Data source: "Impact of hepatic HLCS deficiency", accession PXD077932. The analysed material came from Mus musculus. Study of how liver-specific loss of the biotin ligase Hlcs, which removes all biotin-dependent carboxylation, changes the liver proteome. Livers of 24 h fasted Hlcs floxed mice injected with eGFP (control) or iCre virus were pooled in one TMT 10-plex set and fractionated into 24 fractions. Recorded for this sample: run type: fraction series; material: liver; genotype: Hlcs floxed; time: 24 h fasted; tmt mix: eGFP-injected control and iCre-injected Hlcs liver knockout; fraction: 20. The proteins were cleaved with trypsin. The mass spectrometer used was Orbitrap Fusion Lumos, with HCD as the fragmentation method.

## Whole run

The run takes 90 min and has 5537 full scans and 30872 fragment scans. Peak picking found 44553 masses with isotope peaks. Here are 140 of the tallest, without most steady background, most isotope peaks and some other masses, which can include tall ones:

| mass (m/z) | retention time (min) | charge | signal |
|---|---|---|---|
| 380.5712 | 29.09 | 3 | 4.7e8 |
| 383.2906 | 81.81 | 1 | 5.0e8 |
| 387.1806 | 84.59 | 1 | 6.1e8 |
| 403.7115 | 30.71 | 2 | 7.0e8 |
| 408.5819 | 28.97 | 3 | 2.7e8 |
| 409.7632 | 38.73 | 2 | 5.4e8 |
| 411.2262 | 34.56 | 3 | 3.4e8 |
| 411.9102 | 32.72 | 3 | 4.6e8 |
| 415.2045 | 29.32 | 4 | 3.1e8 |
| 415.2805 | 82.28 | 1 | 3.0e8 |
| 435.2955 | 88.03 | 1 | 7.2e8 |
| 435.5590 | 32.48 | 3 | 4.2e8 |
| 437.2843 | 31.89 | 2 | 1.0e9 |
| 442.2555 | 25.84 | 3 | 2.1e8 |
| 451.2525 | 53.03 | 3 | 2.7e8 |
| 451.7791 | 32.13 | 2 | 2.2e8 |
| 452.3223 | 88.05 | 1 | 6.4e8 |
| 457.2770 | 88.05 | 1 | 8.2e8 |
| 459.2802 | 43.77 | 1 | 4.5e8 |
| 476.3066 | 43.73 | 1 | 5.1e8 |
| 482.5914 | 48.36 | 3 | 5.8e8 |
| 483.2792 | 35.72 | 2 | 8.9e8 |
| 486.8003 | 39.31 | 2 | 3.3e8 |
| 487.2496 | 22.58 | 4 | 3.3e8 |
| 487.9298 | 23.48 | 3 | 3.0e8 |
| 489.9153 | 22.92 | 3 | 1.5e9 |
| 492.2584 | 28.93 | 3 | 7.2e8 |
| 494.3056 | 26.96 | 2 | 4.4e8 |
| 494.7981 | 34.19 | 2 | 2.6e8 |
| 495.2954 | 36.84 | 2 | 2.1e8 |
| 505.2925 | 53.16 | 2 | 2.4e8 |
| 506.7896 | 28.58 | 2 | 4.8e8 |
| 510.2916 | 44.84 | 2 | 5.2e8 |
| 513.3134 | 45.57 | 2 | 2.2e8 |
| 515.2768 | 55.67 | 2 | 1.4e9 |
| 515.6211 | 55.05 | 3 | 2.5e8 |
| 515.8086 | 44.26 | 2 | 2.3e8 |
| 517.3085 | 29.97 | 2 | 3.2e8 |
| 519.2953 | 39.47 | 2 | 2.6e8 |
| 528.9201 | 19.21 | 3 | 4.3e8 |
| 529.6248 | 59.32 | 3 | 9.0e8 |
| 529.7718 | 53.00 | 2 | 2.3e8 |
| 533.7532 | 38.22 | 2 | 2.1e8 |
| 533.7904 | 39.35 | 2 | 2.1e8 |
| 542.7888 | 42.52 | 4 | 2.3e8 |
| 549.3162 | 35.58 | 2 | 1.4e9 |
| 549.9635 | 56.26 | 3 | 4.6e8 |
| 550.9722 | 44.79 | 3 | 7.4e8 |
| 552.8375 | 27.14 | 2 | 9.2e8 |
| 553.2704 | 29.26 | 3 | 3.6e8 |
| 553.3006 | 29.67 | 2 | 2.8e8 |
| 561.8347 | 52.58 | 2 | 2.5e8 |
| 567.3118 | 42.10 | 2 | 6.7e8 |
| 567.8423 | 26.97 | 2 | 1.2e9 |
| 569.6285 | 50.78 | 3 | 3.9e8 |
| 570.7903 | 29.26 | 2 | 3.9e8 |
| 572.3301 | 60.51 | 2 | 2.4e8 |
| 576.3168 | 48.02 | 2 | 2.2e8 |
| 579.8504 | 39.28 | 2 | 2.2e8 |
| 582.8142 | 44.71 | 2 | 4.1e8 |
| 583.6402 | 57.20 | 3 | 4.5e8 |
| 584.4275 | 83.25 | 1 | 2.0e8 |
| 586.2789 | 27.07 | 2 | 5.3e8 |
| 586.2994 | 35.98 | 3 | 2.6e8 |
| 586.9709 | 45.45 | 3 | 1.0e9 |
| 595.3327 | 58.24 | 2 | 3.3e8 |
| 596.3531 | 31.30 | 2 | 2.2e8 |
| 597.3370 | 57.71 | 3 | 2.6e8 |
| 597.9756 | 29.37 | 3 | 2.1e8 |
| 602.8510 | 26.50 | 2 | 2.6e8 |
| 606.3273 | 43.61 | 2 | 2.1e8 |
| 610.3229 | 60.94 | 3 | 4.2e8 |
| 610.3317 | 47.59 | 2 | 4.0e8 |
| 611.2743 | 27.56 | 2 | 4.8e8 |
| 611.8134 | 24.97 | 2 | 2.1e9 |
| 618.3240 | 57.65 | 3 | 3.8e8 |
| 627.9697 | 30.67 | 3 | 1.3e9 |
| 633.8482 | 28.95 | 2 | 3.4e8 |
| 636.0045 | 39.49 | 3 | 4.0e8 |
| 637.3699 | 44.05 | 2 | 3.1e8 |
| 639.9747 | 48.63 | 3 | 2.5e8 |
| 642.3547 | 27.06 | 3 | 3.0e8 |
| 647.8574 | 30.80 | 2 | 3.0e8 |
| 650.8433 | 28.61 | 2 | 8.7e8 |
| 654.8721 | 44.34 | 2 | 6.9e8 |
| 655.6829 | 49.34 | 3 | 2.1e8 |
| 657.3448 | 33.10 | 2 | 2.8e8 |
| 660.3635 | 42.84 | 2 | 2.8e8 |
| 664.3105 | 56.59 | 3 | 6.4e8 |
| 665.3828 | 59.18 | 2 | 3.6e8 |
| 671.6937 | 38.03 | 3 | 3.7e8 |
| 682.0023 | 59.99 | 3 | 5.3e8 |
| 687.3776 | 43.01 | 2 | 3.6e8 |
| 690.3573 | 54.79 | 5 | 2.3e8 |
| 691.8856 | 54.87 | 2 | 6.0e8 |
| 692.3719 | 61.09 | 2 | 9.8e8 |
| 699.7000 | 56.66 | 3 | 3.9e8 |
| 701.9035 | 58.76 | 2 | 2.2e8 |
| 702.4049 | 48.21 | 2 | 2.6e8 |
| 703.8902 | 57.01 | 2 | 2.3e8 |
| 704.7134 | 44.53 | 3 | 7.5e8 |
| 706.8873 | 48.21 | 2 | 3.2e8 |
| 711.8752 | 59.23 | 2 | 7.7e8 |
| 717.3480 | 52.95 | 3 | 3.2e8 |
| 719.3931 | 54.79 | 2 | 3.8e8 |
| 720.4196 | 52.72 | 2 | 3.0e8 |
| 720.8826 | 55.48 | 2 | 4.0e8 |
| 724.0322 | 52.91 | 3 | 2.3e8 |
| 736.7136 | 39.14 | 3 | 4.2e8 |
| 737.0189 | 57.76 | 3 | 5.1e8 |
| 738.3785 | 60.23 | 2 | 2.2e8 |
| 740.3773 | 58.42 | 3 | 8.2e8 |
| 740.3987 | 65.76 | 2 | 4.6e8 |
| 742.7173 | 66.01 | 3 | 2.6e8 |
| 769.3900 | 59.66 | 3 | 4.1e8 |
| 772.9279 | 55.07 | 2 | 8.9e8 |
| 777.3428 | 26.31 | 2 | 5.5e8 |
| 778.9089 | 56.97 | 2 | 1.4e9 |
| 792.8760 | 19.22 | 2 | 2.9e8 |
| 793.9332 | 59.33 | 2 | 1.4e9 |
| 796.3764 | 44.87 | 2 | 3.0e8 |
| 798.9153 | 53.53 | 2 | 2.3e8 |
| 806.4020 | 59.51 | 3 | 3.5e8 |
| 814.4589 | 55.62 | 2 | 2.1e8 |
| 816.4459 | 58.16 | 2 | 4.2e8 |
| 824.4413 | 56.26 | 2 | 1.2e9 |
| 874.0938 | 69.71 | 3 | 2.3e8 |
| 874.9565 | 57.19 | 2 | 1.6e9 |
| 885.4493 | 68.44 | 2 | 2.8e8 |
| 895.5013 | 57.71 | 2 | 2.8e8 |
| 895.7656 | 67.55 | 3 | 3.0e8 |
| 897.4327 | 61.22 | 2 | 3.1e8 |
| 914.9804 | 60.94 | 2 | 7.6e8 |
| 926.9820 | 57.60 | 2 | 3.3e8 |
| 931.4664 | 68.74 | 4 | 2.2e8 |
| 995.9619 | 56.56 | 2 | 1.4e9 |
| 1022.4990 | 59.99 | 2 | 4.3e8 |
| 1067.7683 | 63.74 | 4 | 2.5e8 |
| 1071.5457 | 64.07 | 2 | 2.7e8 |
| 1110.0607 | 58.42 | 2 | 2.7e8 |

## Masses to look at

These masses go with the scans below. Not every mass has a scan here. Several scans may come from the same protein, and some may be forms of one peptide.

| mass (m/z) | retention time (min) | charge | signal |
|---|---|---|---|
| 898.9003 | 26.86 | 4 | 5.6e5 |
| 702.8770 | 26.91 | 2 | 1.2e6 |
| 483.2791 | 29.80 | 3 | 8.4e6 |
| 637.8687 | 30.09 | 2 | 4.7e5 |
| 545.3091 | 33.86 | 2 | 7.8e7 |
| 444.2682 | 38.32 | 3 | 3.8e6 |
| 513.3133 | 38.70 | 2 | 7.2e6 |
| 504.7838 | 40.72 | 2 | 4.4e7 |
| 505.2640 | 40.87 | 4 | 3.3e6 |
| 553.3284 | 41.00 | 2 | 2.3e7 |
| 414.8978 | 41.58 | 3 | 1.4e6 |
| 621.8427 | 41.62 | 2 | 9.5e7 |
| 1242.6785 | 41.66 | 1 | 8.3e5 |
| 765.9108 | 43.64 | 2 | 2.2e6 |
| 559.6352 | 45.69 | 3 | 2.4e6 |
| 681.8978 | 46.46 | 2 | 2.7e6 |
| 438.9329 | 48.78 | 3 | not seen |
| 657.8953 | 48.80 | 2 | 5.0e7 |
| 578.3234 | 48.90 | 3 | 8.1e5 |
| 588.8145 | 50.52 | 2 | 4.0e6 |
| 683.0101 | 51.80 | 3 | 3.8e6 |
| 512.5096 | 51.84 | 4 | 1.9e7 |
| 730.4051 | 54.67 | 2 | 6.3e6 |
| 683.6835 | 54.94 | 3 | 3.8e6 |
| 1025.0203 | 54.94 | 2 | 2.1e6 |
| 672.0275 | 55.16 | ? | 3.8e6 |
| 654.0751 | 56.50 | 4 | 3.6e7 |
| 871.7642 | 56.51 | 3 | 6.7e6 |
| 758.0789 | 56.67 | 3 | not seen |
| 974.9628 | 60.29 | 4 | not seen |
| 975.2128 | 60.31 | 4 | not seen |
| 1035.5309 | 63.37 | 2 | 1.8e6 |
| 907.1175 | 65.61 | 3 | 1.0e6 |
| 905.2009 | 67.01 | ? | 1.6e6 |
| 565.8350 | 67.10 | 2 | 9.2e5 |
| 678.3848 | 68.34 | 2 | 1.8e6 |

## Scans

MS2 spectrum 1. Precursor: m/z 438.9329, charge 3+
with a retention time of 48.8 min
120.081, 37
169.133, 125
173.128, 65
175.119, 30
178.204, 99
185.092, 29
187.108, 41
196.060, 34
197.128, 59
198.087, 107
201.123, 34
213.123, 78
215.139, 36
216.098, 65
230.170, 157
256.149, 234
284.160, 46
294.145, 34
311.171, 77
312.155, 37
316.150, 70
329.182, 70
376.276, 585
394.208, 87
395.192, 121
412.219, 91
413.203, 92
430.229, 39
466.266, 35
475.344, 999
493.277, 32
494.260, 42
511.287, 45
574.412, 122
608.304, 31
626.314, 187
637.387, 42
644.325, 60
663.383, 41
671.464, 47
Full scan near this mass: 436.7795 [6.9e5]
Annotated peaks:
- y1, 376.276
- y2, 475.344
- y3, 574.412
- y4, 671.464
- b2, 216.098
- b3, 329.182
- b4, 430.229
- b6, 644.325
- b2-H2O, 198.087
- b3-H2O, 311.171
- b3-NH3, 312.155
- b4-H2O, 412.219
- b4-NH3, 413.203
- b5-H2O, 511.287
- b6-H2O, 626.314
- internal PV-CO, 169.133
- internal SL-CO, 173.128
- internal PV, 197.128
- internal SL, 201.123
- internal LT, 215.139
- internal TVD, 316.150
- cleaved tag, 230.170
Rank 1: QSLTVDPVVK[TMT6plex]
Confidence: very high, 99%
From: Heat shock 70 kDa protein 4 (Hspa4, Q61316)

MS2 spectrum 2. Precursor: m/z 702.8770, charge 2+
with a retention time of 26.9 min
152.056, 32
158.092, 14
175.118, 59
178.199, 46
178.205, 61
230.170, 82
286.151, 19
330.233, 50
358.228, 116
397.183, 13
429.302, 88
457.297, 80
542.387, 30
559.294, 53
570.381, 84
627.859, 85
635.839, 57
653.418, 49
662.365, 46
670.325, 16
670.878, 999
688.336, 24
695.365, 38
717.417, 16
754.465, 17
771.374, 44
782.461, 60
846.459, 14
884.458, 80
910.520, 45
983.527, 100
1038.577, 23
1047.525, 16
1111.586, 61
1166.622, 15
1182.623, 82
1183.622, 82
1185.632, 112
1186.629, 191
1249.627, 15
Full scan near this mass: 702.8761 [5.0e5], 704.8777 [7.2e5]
Annotated peaks:
- y1, 175.118
- y4, 559.294
- y5, 688.336
- y8, 1047.525
- b1, 358.228
- b2, 457.297
- b3, 570.381
- b4, 717.417
- b5, 846.459
- y1-NH3, 158.092
- y2-NH3, 286.151
- y5-H2O, 670.325
- y6-CH4SO, 771.374
- y7-CH4SO, 884.458
- y8-CH4SO, 983.527
- b4-CH4SO, 653.418
- b5-CH4SO, 782.461
- b6-CH4SO, 910.520
- b7-CH4SO, 1038.577
- a1, 330.233
- a2, 429.302
- a3, 542.387
- prec-CH4SO++, 670.878
- cleaved tag, 230.170
Rank 1: [TMT6plex]-QVLM[Oxidation]EQQQR
Confidence: very high, 99%
From: Intersectin-2 (Itsn2, Q9Z0R6)

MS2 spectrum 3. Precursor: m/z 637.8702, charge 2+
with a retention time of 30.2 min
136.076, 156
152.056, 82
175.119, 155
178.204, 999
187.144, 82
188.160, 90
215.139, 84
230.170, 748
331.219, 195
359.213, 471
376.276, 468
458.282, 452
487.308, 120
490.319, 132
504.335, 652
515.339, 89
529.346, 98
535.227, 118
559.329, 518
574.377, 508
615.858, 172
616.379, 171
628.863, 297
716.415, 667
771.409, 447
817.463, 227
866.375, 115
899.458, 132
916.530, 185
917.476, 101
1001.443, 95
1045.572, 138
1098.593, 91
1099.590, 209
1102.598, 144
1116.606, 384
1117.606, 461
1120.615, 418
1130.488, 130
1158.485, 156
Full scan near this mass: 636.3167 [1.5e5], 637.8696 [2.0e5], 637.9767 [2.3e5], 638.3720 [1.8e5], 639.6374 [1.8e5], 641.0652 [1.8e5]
Annotated peaks:
- y1, 376.276
- y2, 504.335
- y4, 716.415
- y5, 817.463
- y6, 916.530
- b1, 359.213
- b2, 458.282
- b3, 559.329
- b5, 771.409
- y2-NH3, 487.308
- a1, 331.219
- prec-H2O++, 628.863
- cleaved tag, 230.170
Rank 1: [TMT6plex]-EVTPDQK[TMT6plex]
Confidence: very high, 98%
From: PRELI domain-containing protein 1, mitochondrial (Prelid1, Q8R107)

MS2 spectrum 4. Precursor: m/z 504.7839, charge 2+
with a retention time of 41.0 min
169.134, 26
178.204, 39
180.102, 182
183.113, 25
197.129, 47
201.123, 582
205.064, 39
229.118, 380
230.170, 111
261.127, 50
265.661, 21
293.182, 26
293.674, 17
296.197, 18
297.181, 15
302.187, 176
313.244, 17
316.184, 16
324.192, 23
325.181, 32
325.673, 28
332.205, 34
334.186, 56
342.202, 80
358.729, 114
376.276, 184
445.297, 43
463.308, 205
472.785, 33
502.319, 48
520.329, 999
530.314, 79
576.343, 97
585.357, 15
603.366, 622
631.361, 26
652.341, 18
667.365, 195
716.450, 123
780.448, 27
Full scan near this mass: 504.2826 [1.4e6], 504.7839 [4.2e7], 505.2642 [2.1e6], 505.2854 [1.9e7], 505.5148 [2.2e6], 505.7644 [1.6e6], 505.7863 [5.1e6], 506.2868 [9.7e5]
Annotated peaks:
- y1, 376.276
- y2, 463.308
- y3, 520.329
- y4, 667.365
- y4++, 334.186
- y5, 780.448
- b2, 229.118
- b3, 342.202
- y2-H2O, 445.297
- y3-H2O, 502.319
- y4-CH4SO, 603.366
- y4-CH4SO++, 302.187
- y4-H2O++, 325.181
- y4-NH3++, 325.673
- y5-CH4SO, 716.450
- b3-H2O, 324.192
- a2, 201.123
- prec-CH4SO++, 472.785
- internal M[Oxidation]G, 205.064
- internal LM[Oxidation], 261.127
- cleaved tag, 230.170
Rank 1: DLLM[Oxidation]GSK[TMT6plex]
Confidence: very high, 99%
From: Choline dehydrogenase, mitochondrial (Chdh, Q8BJ64)

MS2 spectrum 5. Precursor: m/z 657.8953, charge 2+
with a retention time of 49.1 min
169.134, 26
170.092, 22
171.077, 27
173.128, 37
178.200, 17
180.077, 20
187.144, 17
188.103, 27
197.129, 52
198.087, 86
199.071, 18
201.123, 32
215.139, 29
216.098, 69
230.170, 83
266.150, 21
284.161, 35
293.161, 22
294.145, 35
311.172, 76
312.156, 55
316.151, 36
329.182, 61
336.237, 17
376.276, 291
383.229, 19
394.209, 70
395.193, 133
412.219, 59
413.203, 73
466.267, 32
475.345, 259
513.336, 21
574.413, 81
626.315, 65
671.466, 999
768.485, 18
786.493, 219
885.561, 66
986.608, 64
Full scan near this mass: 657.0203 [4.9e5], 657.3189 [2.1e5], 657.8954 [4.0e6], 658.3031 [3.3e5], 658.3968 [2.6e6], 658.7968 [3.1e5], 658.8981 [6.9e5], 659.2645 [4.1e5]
The same neutral mass as scan 1, in a different charge state and at about the same time. The peaks in common include that scan's b2, b3, y1, y2, y3 and y4.
Annotated peaks:
- y1, 376.276
- y2, 475.345
- y3, 574.413
- y4, 671.466
- y5, 786.493
- y6, 885.561
- y7, 986.608
- b2, 216.098
- b3, 329.182
- y5-H2O, 768.485
- b2-H2O, 198.087
- b2-NH3, 199.071
- b3-H2O, 311.172
- b3-NH3, 312.156
- b4-H2O, 412.219
- b4-NH3, 413.203
- b6-H2O, 626.315
- a2, 188.103
- internal PV-CO, 169.134
- internal SL-CO, 173.128
- internal LT-CO, 187.144
- internal PV, 197.129
- internal SL, 201.123
- internal LT, 215.139
- internal TVD, 316.151
- cleaved tag, 230.170
Rank 1: QSLTVDPVVK[TMT6plex]
Confidence: very high, 99%
From: Heat shock 70 kDa protein 4 (Hspa4, Q61316)

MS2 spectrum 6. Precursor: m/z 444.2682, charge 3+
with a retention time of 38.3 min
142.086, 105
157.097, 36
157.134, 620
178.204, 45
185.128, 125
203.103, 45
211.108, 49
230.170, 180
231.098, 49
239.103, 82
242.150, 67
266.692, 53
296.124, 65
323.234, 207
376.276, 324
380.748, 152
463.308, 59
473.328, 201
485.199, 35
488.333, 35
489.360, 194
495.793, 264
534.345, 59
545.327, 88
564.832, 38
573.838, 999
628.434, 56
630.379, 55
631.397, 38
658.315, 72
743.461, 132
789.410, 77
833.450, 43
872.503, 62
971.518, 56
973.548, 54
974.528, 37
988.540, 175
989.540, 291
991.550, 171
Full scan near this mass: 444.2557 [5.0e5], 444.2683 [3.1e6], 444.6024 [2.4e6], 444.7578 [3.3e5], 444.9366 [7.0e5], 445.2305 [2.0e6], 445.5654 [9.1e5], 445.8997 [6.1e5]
Annotated peaks:
- y1, 376.276
- y2, 489.360
- y3++, 323.234
- y4++, 380.748
- y6++, 495.793
- y7++, 545.327
- y8++, 573.838
- y9++, 630.379
- b2, 185.128
- b3, 242.150
- y3-NH3, 628.434
- y4-NH3, 743.461
- y5-NH3, 872.503
- y6-NH3, 973.548
- y8-H2O++, 564.832
- a2, 157.134
- internal GV, 157.097
- internal TE-CO, 203.103
- internal TE, 231.098
- cleaved tag, 230.170
Rank 1: ALGVTEDRLK[TMT6plex]
Confidence: very high, 99%
From: Mitochondrial proton/calcium exchanger protein (Letm1, Q9Z2I0)

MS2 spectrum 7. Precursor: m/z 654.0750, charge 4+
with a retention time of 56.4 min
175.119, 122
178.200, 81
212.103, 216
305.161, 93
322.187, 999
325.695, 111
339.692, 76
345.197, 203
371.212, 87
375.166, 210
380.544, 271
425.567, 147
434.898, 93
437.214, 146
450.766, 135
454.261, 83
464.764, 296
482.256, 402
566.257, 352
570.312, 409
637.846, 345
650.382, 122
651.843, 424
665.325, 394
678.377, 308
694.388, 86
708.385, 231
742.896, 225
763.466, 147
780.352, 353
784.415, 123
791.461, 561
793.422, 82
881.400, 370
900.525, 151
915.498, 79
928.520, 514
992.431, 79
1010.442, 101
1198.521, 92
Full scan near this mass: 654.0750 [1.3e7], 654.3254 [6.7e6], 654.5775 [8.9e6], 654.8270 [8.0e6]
Annotated peaks:
- y1, 175.119
- y2, 322.187
- y3, 437.214
- y4, 566.257
- y5, 665.325
- y6, 780.352
- y7, 881.400
- y8, 1010.442
- y10, 1198.521
- b1, 345.197
- b2, 482.256
- b4, 678.377
- b4++, 339.692
- b5, 791.461
- b6, 928.520
- b6++, 464.764
- b8++, 570.312
- b8+++, 380.544
- b9++, 651.843
- b9+++, 434.898
- b10++, 708.385
- y2-NH3, 305.161
- y8-H2O, 992.431
- b11-H2O++, 742.896
- b12-H2O++, 793.422
- a2, 454.261
- a4, 650.382
- a5, 763.466
- a6, 900.525
- internal PN, 212.103
- internal PNY, 375.166
Rank 1: [TMT6plex]-DHPVIHPNYLSTETDVEDFR
Confidence: very high, 99%
From: Choline dehydrogenase, mitochondrial (Chdh, Q8BJ64)

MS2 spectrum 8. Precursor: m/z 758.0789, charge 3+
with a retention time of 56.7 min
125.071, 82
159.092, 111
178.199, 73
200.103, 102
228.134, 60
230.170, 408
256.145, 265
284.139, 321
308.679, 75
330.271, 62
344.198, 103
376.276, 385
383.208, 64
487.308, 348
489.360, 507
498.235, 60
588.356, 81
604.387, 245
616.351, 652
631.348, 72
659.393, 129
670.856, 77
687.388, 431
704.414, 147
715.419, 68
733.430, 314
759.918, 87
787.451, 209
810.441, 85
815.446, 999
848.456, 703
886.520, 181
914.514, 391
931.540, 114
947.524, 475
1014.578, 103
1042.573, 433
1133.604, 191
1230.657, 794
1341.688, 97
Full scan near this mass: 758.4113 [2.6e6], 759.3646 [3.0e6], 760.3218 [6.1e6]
Annotated peaks:
- y1, 376.276
- y2, 489.360
- y3, 604.387
- y4, 733.430
- y5, 848.456
- y6, 947.524
- y7, 1133.604
- y8, 1230.657
- b2, 487.308
- b3, 616.351
- b3++, 308.679
- b4, 687.388
- b4++, 344.198
- b5, 815.446
- b6, 914.514
- b7, 1042.573
- y4-H2O, 715.419
- y9-NH3, 1341.688
- y9-H2O++, 670.856
- a1, 330.271
- a3, 588.356
- a4, 659.393
- a5, 787.451
- a6, 886.520
- a7, 1014.578
- internal AQ, 200.103
- internal QV, 228.134
- internal PW-CO, 256.145
- internal PW, 284.139
- internal PWV, 383.208
- internal PWVD, 498.235
- immonium W, 159.092
- cleaved tag, 230.170
Rank 1: K[TMT6plex]EEAQVQPWVDEDLK[TMT6plex]
Confidence: high, 90%
Could also be: [TMT6plex]-KEEAQVQPWVDEDLK[TMT6plex] (very low, 5%)
These differ only in where the modification sits.
From: Iodotyrosine deiodinase 1 (Iyd, Q9DCX8)

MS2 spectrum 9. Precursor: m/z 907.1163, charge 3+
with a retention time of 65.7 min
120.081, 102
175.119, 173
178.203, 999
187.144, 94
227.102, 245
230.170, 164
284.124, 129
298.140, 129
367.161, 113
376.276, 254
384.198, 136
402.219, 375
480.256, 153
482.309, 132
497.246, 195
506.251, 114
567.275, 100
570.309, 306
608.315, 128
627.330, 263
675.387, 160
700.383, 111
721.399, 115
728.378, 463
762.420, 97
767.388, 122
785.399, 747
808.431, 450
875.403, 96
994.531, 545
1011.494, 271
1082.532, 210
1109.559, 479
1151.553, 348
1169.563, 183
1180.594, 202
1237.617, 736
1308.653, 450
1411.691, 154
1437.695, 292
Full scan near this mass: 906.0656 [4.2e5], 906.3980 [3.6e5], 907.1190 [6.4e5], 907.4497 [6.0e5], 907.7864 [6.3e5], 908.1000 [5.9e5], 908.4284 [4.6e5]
Annotated peaks:
- y1, 175.119
- y4, 480.256
- y5, 608.315
- y6, 721.399
- y7, 808.431
- y9, 994.531
- y10, 1109.559
- y11, 1180.594
- y12, 1237.617
- y13, 1308.653
- y14, 1437.695
- b2, 402.219
- b4, 570.309
- b5, 627.330
- b6, 728.378
- b7, 785.399
- b9, 1011.494
- b10, 1082.532
- b11, 1169.563
- b13, 1411.691
- b7-H2O, 767.388
- b11-H2O, 1151.553
- a6, 700.383
- internal PE, 227.102
- internal DPA, 284.124
- internal PEA, 298.140
- immonium F, 120.081
- cleaved tag, 230.170
Rank 1: [TMT6plex]-GDPAGTGPEASLEAGADSVSLQAFSR
Confidence: very high, 99%
From: RNA-binding protein 10 (Rbm10, Q99KG3)

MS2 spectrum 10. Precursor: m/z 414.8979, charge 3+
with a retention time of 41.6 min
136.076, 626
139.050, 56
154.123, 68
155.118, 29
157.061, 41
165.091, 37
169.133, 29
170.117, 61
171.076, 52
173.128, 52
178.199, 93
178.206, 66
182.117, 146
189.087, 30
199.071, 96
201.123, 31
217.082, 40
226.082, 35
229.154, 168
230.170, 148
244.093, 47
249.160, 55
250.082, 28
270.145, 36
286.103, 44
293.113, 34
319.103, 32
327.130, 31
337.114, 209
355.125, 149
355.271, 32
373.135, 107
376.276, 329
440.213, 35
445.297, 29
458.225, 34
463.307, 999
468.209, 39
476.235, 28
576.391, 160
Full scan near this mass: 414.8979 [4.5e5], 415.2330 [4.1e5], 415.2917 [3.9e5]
Annotated peaks:
- y1, 376.276
- y2, 463.307
- y3, 576.391
- b2, 217.082
- y2-H2O, 445.297
- b2-H2O, 199.071
- b3-H2O, 286.103
- b4-H2O, 373.135
- a2, 189.087
- internal SI-CO, 173.128
- internal SI, 201.123
- immonium Y, 136.076
- cleaved tag, 230.170
Rank 1: ESSSIYISK[TMT6plex]
Confidence: very high, 99%
From: UDP-glucose 6-dehydrogenase (Ugdh, O70475)

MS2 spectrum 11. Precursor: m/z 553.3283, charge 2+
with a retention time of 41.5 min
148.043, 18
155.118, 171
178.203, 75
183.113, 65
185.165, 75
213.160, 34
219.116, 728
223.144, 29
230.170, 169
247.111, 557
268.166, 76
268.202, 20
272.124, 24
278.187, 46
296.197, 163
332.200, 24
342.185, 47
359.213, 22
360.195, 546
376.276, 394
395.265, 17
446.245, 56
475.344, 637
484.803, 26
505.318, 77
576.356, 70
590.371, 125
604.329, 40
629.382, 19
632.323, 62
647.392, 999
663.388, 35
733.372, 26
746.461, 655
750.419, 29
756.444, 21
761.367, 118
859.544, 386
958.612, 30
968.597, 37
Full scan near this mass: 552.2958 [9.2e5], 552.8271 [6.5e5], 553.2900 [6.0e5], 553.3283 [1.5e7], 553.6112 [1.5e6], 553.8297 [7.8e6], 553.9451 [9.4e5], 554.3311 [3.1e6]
Annotated peaks:
- y1, 376.276
- y2, 475.344
- y3, 590.371
- y4, 647.392
- y5, 746.461
- y6, 859.544
- y7, 958.612
- b2, 247.111
- b3, 360.195
- y4-H2O, 629.382
- b2-CH4SO, 183.113
- b3-CH4SO, 296.197
- b3-H2O, 342.185
- b4-CH4SO, 395.265
- a2, 219.116
- a3, 332.200
- internal VL-CO, 185.165
- internal VL, 213.160
- internal VGD, 272.124
- cleaved tag, 230.170
Rank 1: M[Oxidation]VLVGDVK[TMT6plex]
Confidence: very high, 99%
From: Ribose-phosphate pyrophosphokinase 2 (Prps2, Q9CS42) (or a close relative)

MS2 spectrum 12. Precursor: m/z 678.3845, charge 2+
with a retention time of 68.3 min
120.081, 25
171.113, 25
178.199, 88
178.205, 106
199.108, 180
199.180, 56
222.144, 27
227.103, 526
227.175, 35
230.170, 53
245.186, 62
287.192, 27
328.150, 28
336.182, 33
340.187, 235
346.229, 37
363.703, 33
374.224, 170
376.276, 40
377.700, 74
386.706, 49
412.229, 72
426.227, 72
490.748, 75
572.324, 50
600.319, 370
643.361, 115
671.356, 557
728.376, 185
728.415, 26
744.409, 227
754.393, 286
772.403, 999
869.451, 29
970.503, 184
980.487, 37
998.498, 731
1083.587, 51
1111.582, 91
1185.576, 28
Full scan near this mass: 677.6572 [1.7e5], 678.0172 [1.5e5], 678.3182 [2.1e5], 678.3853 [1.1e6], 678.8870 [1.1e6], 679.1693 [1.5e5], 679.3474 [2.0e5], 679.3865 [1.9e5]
Annotated peaks:
- y2, 245.186
- b1, 287.192
- b2, 374.224
- b4, 600.319
- b5, 671.356
- b6, 772.403
- b7, 869.451
- b8, 998.498
- b9, 1111.582
- y2-H2O, 227.175
- b6-H2O, 754.393
- b8-H2O, 980.487
- a2, 346.229
- a4, 572.324
- a5, 643.361
- a6, 744.409
- a8, 970.503
- a9, 1083.587
- internal TP-CO, 171.113
- internal TP, 199.108
- internal PE, 227.103
- internal TPE, 328.150
- internal PEL, 340.187
- cleaved tag, 230.170
Rank 1: [TMT6plex]-GSPEATPELLL
Confidence: very high, 99%
From: Isoform 3 of Sulfhydryl oxidase 1 (Qsox1, Q8BND5-3)

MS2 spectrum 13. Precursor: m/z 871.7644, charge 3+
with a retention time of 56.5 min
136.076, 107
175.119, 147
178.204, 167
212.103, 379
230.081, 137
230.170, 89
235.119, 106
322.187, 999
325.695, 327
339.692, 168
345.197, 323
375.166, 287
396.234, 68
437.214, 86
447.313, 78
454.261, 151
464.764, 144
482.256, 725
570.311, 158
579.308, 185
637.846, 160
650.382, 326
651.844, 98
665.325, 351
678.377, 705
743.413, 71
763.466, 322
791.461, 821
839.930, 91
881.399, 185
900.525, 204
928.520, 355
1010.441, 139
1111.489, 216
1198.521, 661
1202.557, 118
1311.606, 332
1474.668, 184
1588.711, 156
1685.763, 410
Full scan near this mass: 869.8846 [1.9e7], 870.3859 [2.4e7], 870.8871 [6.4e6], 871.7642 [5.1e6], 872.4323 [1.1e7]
The same neutral mass as scan 7, in a different charge state and at about the same time. Recurring here: scan 7's b9++, y1, y2, y3, y5, y7, y8 and y10.
Annotated peaks:
- y1, 175.119
- y2, 322.187
- y3, 437.214
- y5, 665.325
- y7, 881.399
- y8, 1010.441
- y9, 1111.489
- y10, 1198.521
- y11, 1311.606
- y12, 1474.668
- y13, 1588.711
- y14, 1685.763
- b1, 345.197
- b2, 482.256
- b3, 579.308
- b4, 678.377
- b4++, 339.692
- b5, 791.461
- b5++, 396.234
- b6, 928.520
- b6++, 464.764
- b8++, 570.311
- b9++, 651.844
- a2, 454.261
- a4, 650.382
- a5, 763.466
- a6, 900.525
- internal PN, 212.103
- internal HP, 235.119
- internal PNY, 375.166
- immonium Y, 136.076
- cleaved tag, 230.170
Rank 1: [TMT6plex]-DHPVIHPNYLSTETDVEDFR
Confidence: very high, 99%
From: Choline dehydrogenase, mitochondrial (Chdh, Q8BJ64)

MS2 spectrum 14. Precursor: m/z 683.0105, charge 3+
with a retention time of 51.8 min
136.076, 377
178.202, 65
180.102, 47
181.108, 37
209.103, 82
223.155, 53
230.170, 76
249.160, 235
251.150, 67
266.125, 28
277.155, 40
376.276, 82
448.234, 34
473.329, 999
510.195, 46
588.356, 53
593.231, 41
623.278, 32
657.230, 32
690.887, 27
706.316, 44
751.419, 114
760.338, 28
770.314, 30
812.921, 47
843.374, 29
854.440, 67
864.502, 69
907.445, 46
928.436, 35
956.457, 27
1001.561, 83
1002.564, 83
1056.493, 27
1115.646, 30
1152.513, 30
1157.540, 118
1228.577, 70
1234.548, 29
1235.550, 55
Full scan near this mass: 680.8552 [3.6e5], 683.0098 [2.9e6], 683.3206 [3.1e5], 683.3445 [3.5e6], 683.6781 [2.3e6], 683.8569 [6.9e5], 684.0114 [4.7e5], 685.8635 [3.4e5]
Annotated peaks:
- y1, 376.276
- y2, 473.329
- y3, 588.356
- y4, 751.419
- y5, 864.502
- y6, 1001.561
- b2, 277.155
- a2, 249.160
- internal AH-CO, 181.108
- internal AH, 209.103
- internal HL-CO, 223.155
- internal HL, 251.150
- internal GAH, 266.125
- immonium Y, 136.076
- cleaved tag, 230.170
- y6 13C, 1002.564
Rank 1: YLM[Oxidation]DEGAHLHIYDPK[TMT6plex]
Confidence: high, 95%
From: UDP-glucose 6-dehydrogenase (Ugdh, O70475)

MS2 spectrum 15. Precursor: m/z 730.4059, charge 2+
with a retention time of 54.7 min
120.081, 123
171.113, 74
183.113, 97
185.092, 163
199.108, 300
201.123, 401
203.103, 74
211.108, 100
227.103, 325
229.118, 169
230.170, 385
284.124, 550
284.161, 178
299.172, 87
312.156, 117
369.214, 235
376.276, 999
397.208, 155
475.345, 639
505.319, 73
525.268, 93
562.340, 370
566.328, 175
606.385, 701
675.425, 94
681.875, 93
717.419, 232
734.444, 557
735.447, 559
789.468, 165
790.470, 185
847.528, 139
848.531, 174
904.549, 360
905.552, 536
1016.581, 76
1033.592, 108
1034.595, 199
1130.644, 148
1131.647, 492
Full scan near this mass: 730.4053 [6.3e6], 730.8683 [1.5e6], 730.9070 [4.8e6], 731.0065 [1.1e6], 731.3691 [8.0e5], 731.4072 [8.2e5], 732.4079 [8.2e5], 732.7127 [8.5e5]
Annotated peaks:
- y1, 376.276
- y2, 475.345
- y3, 606.385
- y4, 734.444
- y5, 847.528
- y6, 904.549
- y7, 1033.592
- y8, 1130.644
- b2, 229.118
- y4-NH3, 717.419
- b2-H2O, 211.108
- b3-H2O, 312.156
- a2, 201.123
- internal GL, 171.113
- internal TP, 199.108
- internal PE, 227.103
- internal PEG, 284.124
- internal GLQ, 299.172
- internal PEGL, 397.208
- internal PEGLQ, 525.268
- cleaved tag, 230.170
Rank 1: EVTPEGLQMVK[TMT6plex]
Confidence: very high, 99%
From: Bifunctional phosphoribosylaminoimidazole carboxylase/phosphoribosylaminoimidazole succinocarboxamide synthetase (Paics, Q9DCL9)

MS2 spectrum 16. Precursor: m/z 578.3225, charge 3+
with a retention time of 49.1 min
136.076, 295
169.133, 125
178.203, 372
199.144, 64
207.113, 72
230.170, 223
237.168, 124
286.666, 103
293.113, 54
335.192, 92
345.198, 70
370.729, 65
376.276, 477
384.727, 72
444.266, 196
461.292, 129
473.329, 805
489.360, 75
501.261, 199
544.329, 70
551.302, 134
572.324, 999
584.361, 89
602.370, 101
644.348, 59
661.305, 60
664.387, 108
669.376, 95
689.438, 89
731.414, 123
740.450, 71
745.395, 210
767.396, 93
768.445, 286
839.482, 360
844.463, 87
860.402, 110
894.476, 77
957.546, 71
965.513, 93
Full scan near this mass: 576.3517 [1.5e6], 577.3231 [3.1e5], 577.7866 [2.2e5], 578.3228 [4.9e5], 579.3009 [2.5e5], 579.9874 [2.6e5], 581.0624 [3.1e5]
Annotated peaks:
- y1, 376.276
- y2, 473.329
- y2++, 237.168
- y3, 602.370
- y4, 731.414
- y5, 894.476
- y6, 965.513
- b1, 345.198
- b2, 444.266
- b3, 572.324
- b4, 669.376
- b5, 768.445
- b6, 839.482
- y3-H2O, 584.361
- a3, 544.329
- a5, 740.450
- internal YE, 293.113
- immonium Y, 136.076
- cleaved tag, 230.170
Rank 1: [TMT6plex]-DVQPVAYEEPK[TMT6plex]
Confidence: very high, 99%
From: Mothers against decapentaplegic homolog 5 (Smad5, P97454)

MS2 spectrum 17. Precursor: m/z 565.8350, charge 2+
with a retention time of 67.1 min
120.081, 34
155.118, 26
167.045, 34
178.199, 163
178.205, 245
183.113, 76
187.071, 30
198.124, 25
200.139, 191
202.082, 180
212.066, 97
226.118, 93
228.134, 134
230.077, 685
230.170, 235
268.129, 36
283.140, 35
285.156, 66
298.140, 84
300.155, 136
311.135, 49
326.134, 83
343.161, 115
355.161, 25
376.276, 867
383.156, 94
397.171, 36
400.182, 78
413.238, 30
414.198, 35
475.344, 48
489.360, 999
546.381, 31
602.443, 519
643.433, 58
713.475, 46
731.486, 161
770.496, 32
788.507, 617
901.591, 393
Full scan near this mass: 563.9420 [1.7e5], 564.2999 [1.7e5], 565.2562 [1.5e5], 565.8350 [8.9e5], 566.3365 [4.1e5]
Annotated peaks: no ion series assigned
Rank 1: no peptide assigned

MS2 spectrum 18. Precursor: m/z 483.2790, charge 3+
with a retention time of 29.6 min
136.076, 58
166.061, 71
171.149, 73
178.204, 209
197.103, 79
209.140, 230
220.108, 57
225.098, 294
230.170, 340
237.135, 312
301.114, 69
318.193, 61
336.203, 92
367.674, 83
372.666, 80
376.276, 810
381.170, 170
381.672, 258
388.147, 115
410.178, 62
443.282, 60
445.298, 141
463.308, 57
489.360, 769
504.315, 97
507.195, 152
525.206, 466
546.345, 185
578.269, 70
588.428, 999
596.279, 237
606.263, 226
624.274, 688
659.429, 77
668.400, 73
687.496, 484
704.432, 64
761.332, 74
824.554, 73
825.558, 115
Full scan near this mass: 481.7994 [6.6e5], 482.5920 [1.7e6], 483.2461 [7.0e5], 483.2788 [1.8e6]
Annotated peaks:
- y1, 376.276
- y2, 489.360
- y3, 588.428
- y4, 687.496
- y5, 824.554
- b2, 225.098
- b4, 410.178
- b5, 525.206
- b6, 624.274
- b7, 761.332
- b7++, 381.170
- b5-H2O, 507.195
- b6-H2O, 606.263
- a2, 197.103
- a6, 596.279
- internal VH-CO, 209.140
- internal VH, 237.135
- internal GQD, 301.114
- internal VHV, 336.203
- internal SGQD, 388.147
- cleaved tag, 230.170
Rank 1: HSGQDVHVVLK[TMT6plex]
Confidence: very high, 99%
From: NSFL1 cofactor p47 (Nsfl1c, Q9CZ44)

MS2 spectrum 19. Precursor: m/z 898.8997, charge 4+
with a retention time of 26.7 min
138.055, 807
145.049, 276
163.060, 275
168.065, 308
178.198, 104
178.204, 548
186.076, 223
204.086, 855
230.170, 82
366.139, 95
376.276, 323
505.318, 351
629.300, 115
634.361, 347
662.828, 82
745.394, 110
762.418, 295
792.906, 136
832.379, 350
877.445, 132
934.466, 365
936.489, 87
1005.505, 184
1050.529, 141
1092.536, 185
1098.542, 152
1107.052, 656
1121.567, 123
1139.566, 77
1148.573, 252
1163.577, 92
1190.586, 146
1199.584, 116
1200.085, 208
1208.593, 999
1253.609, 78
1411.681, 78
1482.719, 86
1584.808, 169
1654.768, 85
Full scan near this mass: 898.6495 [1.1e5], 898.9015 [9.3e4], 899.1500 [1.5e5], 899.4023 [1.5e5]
Annotated peaks: no ion series assigned
Rank 1: no confident match

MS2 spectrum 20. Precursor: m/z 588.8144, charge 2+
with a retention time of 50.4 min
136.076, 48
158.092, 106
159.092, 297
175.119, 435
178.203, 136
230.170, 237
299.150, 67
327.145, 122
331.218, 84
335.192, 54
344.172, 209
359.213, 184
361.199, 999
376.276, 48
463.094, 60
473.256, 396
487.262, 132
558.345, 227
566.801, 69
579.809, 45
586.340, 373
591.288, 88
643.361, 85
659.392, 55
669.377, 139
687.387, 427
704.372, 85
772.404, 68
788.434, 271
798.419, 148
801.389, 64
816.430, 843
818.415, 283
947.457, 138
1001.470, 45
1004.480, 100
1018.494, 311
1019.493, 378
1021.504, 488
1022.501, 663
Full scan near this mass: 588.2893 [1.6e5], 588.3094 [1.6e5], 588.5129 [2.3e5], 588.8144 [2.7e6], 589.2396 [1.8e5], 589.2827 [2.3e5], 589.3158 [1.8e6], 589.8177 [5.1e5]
Annotated peaks:
- y1, 175.119
- y2, 361.199
- y4, 591.288
- y5, 704.372
- y6, 818.415
- b1, 359.213
- b2, 473.256
- b3, 586.340
- b4, 687.387
- b5, 816.430
- y1-NH3, 158.092
- y2-NH3, 344.172
- y6-NH3, 801.389
- b4-H2O, 669.377
- b5-H2O, 798.419
- a1, 331.218
- a3, 558.345
- a4, 659.392
- a5, 788.434
- prec-H2O++, 579.809
- immonium W, 159.092
- cleaved tag, 230.170
Rank 1: [TMT6plex]-ENITEWR
Confidence: very high, 99%
From: Ribose-phosphate pyrophosphokinase 2 (Prps2, Q9CS42)

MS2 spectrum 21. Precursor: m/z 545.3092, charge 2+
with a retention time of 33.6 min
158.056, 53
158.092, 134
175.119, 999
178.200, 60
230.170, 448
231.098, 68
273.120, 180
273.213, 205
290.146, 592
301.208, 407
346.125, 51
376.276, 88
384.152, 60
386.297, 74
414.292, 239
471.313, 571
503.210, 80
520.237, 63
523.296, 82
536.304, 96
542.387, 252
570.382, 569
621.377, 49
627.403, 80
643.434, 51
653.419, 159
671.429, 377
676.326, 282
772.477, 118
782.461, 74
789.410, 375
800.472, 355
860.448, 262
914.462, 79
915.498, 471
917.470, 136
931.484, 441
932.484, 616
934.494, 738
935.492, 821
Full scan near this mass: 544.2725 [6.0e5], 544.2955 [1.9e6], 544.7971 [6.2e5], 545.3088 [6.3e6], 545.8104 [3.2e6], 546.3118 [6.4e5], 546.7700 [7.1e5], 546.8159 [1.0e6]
Annotated peaks:
- y1, 175.119
- y2, 290.146
- y4, 520.237
- y6, 676.326
- y7, 789.410
- b1, 301.208
- b2, 414.292
- b3, 471.313
- b4, 570.382
- b5, 671.429
- b6, 800.472
- b7, 915.498
- y1-NH3, 158.092
- y2-NH3, 273.120
- y4-NH3, 503.210
- b5-H2O, 653.419
- b6-H2O, 782.461
- a1, 273.213
- a2, 386.297
- a4, 542.387
- a5, 643.434
- a6, 772.477
- prec-H2O++, 536.304
- internal TE, 231.098
- internal TED, 346.125
- cleaved tag, 230.170
Rank 1: [TMT6plex]-ALGVTEDR
Confidence: very high, 99%
From: Mitochondrial proton/calcium exchanger protein (Letm1, Q9Z2I0)

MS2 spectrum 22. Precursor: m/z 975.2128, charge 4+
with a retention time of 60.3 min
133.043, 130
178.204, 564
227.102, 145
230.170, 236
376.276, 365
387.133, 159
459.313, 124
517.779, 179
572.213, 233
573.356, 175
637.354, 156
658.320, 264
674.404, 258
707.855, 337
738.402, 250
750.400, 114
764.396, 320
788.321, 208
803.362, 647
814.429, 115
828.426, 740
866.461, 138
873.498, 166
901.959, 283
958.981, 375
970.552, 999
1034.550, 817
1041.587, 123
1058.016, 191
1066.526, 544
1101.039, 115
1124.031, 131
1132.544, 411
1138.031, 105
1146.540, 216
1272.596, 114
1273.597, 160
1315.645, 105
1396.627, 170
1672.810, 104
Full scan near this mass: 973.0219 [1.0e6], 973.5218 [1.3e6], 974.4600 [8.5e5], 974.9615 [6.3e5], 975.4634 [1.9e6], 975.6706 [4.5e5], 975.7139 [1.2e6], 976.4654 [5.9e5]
Annotated peaks:
- y1, 376.276
- y3, 637.354
- y4, 738.402
- y5, 866.461
- y7, 1034.550
- y7++, 517.779
- b5, 803.362
- b9, 1315.645
- b9++, 658.320
- b10++, 707.855
- b11++, 764.396
- b12++, 828.426
- b13++, 901.959
- b14++, 958.981
- b16++, 1066.526
- b17++, 1146.540
- b21++, 1396.627
- y2-CH4SO, 459.313
- y3-CH4SO, 573.356
- y4-CH4SO, 674.404
- y6-CH4SO, 873.498
- y7-CH4SO, 970.552
- y8-CH4SO, 1041.587
- b16-NH3++, 1058.016
- b17-NH3++, 1138.031
- internal PE, 227.102
- internal C[Carbamidomethyl]PE, 387.133
- internal PEC[Carbamidomethyl]NA, 572.213
- immonium C(cam), 133.043
- cleaved tag, 230.170
Rank 1: [TMT6plex]-AEEEDLRNEVLQFNTNC[Carbamidomethyl]PEC[Carbamidomethyl]NAPAQTNM[Oxidation]K[TMT6plex] selected as M+1
Confidence: very high, 99%
From: Zinc finger protein ZPR1 (Zpr1, Q62384)

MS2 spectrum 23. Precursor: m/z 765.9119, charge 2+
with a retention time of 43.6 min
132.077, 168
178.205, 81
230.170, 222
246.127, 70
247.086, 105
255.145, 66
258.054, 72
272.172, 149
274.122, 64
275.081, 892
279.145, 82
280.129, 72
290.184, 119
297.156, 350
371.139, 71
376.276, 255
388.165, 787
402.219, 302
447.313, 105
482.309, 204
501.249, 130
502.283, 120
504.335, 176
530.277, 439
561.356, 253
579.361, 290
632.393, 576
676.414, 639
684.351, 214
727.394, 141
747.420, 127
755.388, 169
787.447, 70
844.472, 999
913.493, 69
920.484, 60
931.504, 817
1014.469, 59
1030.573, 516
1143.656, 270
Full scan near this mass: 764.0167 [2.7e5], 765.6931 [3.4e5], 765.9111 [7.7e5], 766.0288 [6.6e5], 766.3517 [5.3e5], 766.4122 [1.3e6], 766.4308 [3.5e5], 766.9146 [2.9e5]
Annotated peaks:
- y1, 376.276
- y2, 447.313
- y3, 504.335
- y4, 561.356
- y5, 632.393
- y6, 747.420
- y7, 844.472
- y8, 931.504
- y9, 1030.573
- y10, 1143.656
- b2, 275.081
- b3, 388.165
- b4, 501.249
- y8-H2O, 913.493
- b2-NH3, 258.054
- b3-NH3, 371.139
- a2, 247.086
- internal C[Carbamidomethyl]I-CO, 246.127
- internal C[Carbamidomethyl]I, 274.122
- cleaved tag, 230.170
Rank 1: NC[Carbamidomethyl]IIVSPDAGGAK[TMT6plex]
Confidence: very high, 99%
From: Ribose-phosphate pyrophosphokinase 2 (Prps2, Q9CS42)

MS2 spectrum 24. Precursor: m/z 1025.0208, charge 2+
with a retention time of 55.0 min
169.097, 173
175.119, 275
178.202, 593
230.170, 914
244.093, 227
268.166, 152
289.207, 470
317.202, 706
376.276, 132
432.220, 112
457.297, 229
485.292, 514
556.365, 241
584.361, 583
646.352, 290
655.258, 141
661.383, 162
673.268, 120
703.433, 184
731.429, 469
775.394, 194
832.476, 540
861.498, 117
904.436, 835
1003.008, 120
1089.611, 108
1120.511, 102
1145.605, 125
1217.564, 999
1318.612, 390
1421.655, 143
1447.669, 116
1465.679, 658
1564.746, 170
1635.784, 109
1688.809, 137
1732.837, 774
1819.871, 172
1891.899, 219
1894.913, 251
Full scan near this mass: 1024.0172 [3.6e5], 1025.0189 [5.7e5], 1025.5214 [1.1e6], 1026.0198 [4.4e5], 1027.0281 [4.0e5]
Annotated peaks:
- y1, 175.119
- y3, 432.220
- y5, 646.352
- y6, 775.394
- y7, 904.436
- y9, 1120.511
- y10, 1217.564
- y11, 1318.612
- y12, 1465.679
- y13, 1564.746
- y14, 1635.784
- y15, 1732.837
- b1, 317.202
- b3, 485.292
- b4, 584.361
- b5, 731.429
- b6, 832.476
- b9, 1145.605
- y12-H2O, 1447.669
- a1, 289.207
- a3, 457.297
- a4, 556.365
- a5, 703.433
- internal PA, 169.097
- internal PAV, 268.166
- internal PTDEET, 673.268
- cleaved tag, 230.170
Rank 1: [TMT6plex]-SPAVFTPTDEETIQER
Confidence: very high, 99%
From: Interferon inducible GTPase 1C (Iigp1c, Q3UED7)

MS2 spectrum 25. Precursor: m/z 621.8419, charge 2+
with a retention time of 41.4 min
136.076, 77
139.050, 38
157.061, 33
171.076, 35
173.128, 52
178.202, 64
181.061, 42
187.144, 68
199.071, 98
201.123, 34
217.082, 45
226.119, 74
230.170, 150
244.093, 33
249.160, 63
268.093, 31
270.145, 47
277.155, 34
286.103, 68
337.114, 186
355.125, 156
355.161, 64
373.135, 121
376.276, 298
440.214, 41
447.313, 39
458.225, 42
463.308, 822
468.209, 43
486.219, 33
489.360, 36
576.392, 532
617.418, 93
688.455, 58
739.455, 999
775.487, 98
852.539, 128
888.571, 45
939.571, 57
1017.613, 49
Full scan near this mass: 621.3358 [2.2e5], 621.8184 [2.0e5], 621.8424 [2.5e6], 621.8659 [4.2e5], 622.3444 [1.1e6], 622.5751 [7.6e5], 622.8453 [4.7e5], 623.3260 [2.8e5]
Same neutral mass as scan 10, in a different charge state and at about the same time. Shared peaks include that scan's b2, y1, y2 and y3.
Annotated peaks:
- y1, 376.276
- y2, 463.308
- y3, 576.392
- y4, 739.455
- y5, 852.539
- y6, 939.571
- b2, 217.082
- b2-H2O, 199.071
- b3-H2O, 286.103
- b4-H2O, 373.135
- b5-H2O, 486.219
- internal SI-CO, 173.128
- internal SI, 201.123
- internal IY-CO, 249.160
- internal IY, 277.155
- immonium Y, 136.076
- cleaved tag, 230.170
Rank 1: ESSSIYISK[TMT6plex]
Confidence: very high, 99%
From: UDP-glucose 6-dehydrogenase (Ugdh, O70475)

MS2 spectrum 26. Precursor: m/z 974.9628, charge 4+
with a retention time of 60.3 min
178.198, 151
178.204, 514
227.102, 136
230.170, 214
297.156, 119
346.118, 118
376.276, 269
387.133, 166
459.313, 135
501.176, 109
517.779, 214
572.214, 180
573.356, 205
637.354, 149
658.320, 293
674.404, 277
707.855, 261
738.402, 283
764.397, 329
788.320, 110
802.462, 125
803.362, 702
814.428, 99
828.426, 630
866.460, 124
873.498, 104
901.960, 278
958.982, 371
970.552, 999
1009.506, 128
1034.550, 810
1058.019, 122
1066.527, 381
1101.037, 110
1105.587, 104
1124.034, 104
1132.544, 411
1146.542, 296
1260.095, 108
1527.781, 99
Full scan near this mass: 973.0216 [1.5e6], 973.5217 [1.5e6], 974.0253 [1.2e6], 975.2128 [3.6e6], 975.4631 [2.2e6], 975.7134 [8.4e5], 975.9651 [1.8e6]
Annotated peaks:
- y1, 376.276
- y3, 637.354
- y4, 738.402
- y5, 866.460
- y7, 1034.550
- y7++, 517.779
- y8, 1105.587
- b5, 803.362
- b9++, 658.320
- b10++, 707.855
- b11, 1527.781
- b11++, 764.397
- b12++, 828.426
- b13++, 901.960
- b14++, 958.982
- b15++, 1009.506
- b16++, 1066.527
- b17++, 1146.542
- y2-CH4SO, 459.313
- y3-CH4SO, 573.356
- y4-CH4SO, 674.404
- y5-CH4SO, 802.462
- y6-CH4SO, 873.498
- y7-CH4SO, 970.552
- b16-NH3++, 1058.019
- internal PE, 227.102
- internal PAQ, 297.156
- internal C[Carbamidomethyl]NA, 346.118
- internal C[Carbamidomethyl]PE, 387.133
- internal NC[Carbamidomethyl]PE, 501.176
- internal PEC[Carbamidomethyl]NA, 572.214
- cleaved tag, 230.170
Rank 1: [TMT6plex]-AEEEDLRNEVLQFNTNC[Carbamidomethyl]PEC[Carbamidomethyl]NAPAQTNM[Oxidation]K[TMT6plex]
Confidence: very high, 99%
From: Zinc finger protein ZPR1 (Zpr1, Q62384)

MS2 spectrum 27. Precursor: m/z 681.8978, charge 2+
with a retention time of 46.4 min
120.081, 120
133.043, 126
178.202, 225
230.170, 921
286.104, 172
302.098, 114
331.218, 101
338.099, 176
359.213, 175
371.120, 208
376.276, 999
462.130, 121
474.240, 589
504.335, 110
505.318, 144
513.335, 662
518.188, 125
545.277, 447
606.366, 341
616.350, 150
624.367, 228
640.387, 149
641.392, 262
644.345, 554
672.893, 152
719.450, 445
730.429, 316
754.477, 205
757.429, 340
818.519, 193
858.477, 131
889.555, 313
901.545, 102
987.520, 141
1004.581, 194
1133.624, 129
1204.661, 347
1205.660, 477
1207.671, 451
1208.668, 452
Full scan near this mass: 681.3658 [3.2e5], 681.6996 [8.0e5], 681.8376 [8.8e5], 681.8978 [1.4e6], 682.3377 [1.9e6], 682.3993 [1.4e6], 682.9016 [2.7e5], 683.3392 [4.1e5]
Annotated peaks:
- y1, 376.276
- y2, 505.318
- y3, 606.366
- y4, 719.450
- y5, 818.519
- y6, 889.555
- y7, 1004.581
- b1, 359.213
- b2, 474.240
- b3, 545.277
- b4, 644.345
- b5, 757.429
- b6, 858.477
- b7, 987.520
- a1, 331.218
- a4, 616.350
- prec-H2O++, 672.893
- cleaved tag, 230.170
Rank 1: [TMT6plex]-EDAVLTEK[TMT6plex]
Confidence: very high, 99%
From: Isoform 3 of Sulfhydryl oxidase 1 (Qsox1, Q8BND5-3) (or a close relative)

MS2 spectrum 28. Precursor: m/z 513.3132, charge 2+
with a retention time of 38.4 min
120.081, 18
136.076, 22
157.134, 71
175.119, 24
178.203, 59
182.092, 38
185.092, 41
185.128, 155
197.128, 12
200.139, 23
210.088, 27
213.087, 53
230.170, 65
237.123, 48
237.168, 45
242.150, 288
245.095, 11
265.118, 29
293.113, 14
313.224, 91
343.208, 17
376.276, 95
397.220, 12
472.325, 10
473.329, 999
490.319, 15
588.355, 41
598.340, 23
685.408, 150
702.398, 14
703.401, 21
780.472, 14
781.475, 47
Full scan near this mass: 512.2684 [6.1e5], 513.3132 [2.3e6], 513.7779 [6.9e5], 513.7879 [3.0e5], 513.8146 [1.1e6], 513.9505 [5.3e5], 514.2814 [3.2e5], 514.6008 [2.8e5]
Annotated peaks:
- y1, 376.276
- y2, 473.329
- y3, 588.355
- y4, 685.408
- y4++, 343.208
- b2, 185.128
- b3, 242.150
- a2, 157.134
- internal PD-CO, 185.092
- internal VP, 197.128
- internal PD, 213.087
- cleaved tag, 230.170
Rank 1: LAGVPDPK[TMT6plex]
Confidence: very high, 99%
From: Glycerol-3-phosphate phosphatase (Pgp, Q8CHP8)

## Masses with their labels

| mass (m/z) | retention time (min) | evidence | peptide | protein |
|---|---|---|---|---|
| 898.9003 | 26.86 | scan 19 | not assigned | - |
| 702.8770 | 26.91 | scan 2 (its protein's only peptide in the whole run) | [TMT6plex]-QVLM[Oxidation]EQQQR | Itsn2 (rests on one peptide) |
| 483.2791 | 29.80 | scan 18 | HSGQDVHVVLK[TMT6plex] | Nsfl1c |
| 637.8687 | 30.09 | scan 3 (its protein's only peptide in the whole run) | [TMT6plex]-EVTPDQK[TMT6plex] | Prelid1 (rests on one peptide) |
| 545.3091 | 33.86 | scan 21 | [TMT6plex]-ALGVTEDR | Letm1 |
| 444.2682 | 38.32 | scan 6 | ALGVTEDRLK[TMT6plex] | Letm1 |
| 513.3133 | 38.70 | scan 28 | LAGVPDPK[TMT6plex] | Pgp |
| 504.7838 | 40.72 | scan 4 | DLLM[Oxidation]GSK[TMT6plex] | Chdh |
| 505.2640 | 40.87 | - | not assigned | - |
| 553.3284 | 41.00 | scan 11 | M[Oxidation]VLVGDVK[TMT6plex] | Prps2 (or a close relative) |
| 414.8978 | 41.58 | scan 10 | ESSSIYISK[TMT6plex] | Ugdh |
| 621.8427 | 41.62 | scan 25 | ESSSIYISK[TMT6plex] | Ugdh |
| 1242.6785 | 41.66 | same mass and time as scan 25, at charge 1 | ESSSIYISK[TMT6plex] | Ugdh |
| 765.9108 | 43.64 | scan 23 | NC[Carbamidomethyl]IIVSPDAGGAK[TMT6plex] | Prps2 |
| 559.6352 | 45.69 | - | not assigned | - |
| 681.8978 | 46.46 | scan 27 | [TMT6plex]-EDAVLTEK[TMT6plex] | Qsox1 (or a close relative) |
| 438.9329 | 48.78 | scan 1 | QSLTVDPVVK[TMT6plex] | Hspa4 |
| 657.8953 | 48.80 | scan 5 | QSLTVDPVVK[TMT6plex] | Hspa4 |
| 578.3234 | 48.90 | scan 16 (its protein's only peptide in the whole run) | [TMT6plex]-DVQPVAYEEPK[TMT6plex] | Smad5 (rests on one peptide) |
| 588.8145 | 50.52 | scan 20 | [TMT6plex]-ENITEWR | Prps2 |
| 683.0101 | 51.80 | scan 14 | YLM[Oxidation]DEGAHLHIYDPK[TMT6plex] | Ugdh |
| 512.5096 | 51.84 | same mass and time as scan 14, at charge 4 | YLM[Oxidation]DEGAHLHIYDPK[TMT6plex] | Ugdh |
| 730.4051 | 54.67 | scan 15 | EVTPEGLQMVK[TMT6plex] | Paics |
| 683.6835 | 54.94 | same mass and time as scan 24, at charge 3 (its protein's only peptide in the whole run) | [TMT6plex]-SPAVFTPTDEETIQER | Iigp1c (rests on one peptide) |
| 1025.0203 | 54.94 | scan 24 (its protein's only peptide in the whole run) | [TMT6plex]-SPAVFTPTDEETIQER | Iigp1c (rests on one peptide) |
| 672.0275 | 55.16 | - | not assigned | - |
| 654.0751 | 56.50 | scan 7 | [TMT6plex]-DHPVIHPNYLSTETDVEDFR | Chdh |
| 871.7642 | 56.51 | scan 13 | [TMT6plex]-DHPVIHPNYLSTETDVEDFR | Chdh |
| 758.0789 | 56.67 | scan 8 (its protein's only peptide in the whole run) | K[TMT6plex]EEAQVQPWVDEDLK[TMT6plex] (site uncertain) | Iyd (rests on one peptide) |
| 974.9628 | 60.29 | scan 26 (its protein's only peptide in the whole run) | [TMT6plex]-AEEEDLRNEVLQFNTNC[Carbamidomethyl]PEC[Carbamidomethyl]NAPAQTNM[Oxidation]K[TMT6plex] | Zpr1 (rests on one peptide) |
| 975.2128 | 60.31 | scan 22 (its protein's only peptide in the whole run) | [TMT6plex]-AEEEDLRNEVLQFNTNC[Carbamidomethyl]PEC[Carbamidomethyl]NAPAQTNM[Oxidation]K[TMT6plex] selected as M+1 | Zpr1 (rests on one peptide) |
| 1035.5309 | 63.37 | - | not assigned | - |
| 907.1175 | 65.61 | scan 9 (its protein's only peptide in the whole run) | [TMT6plex]-GDPAGTGPEASLEAGADSVSLQAFSR | Rbm10 (rests on one peptide) |
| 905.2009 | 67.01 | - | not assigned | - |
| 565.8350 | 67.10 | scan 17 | not assigned | - |
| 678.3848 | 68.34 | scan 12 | [TMT6plex]-GSPEATPELLL | Qsox1 |

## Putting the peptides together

- Scans 4, 7 and 13: 2 peptides of Choline dehydrogenase, mitochondrial (Chdh, Q8BJ64). These scans cover residues 78-84 and 446-465 of its 596 residues.
- Scans 6 and 21: 2 peptides of Mitochondrial proton/calcium exchanger protein (Letm1, Q9Z2I0). These scans cover residues 385-394 of its 738 residues.
- Scans 10, 14 and 25: 2 peptides of UDP-glucose 6-dehydrogenase (Ugdh, O70475). These scans cover residues 347-370 of its 493 residues.
- Scans 11, 20 and 23: 3 peptides of Ribose-phosphate pyrophosphokinase 2 (Prps2, Q9CS42). These scans cover residues 157-176 and 205-212 of its 318 residues. 1 of the peptides could also come from a close relative.
- Scans 12 and 27: 2 peptides of Isoform 3 of Sulfhydryl oxidase 1 (Qsox1, Q8BND5-3). These scans cover residues 383-390 and 558-568 of its 568 residues. 1 of the peptides could also come from a close relative.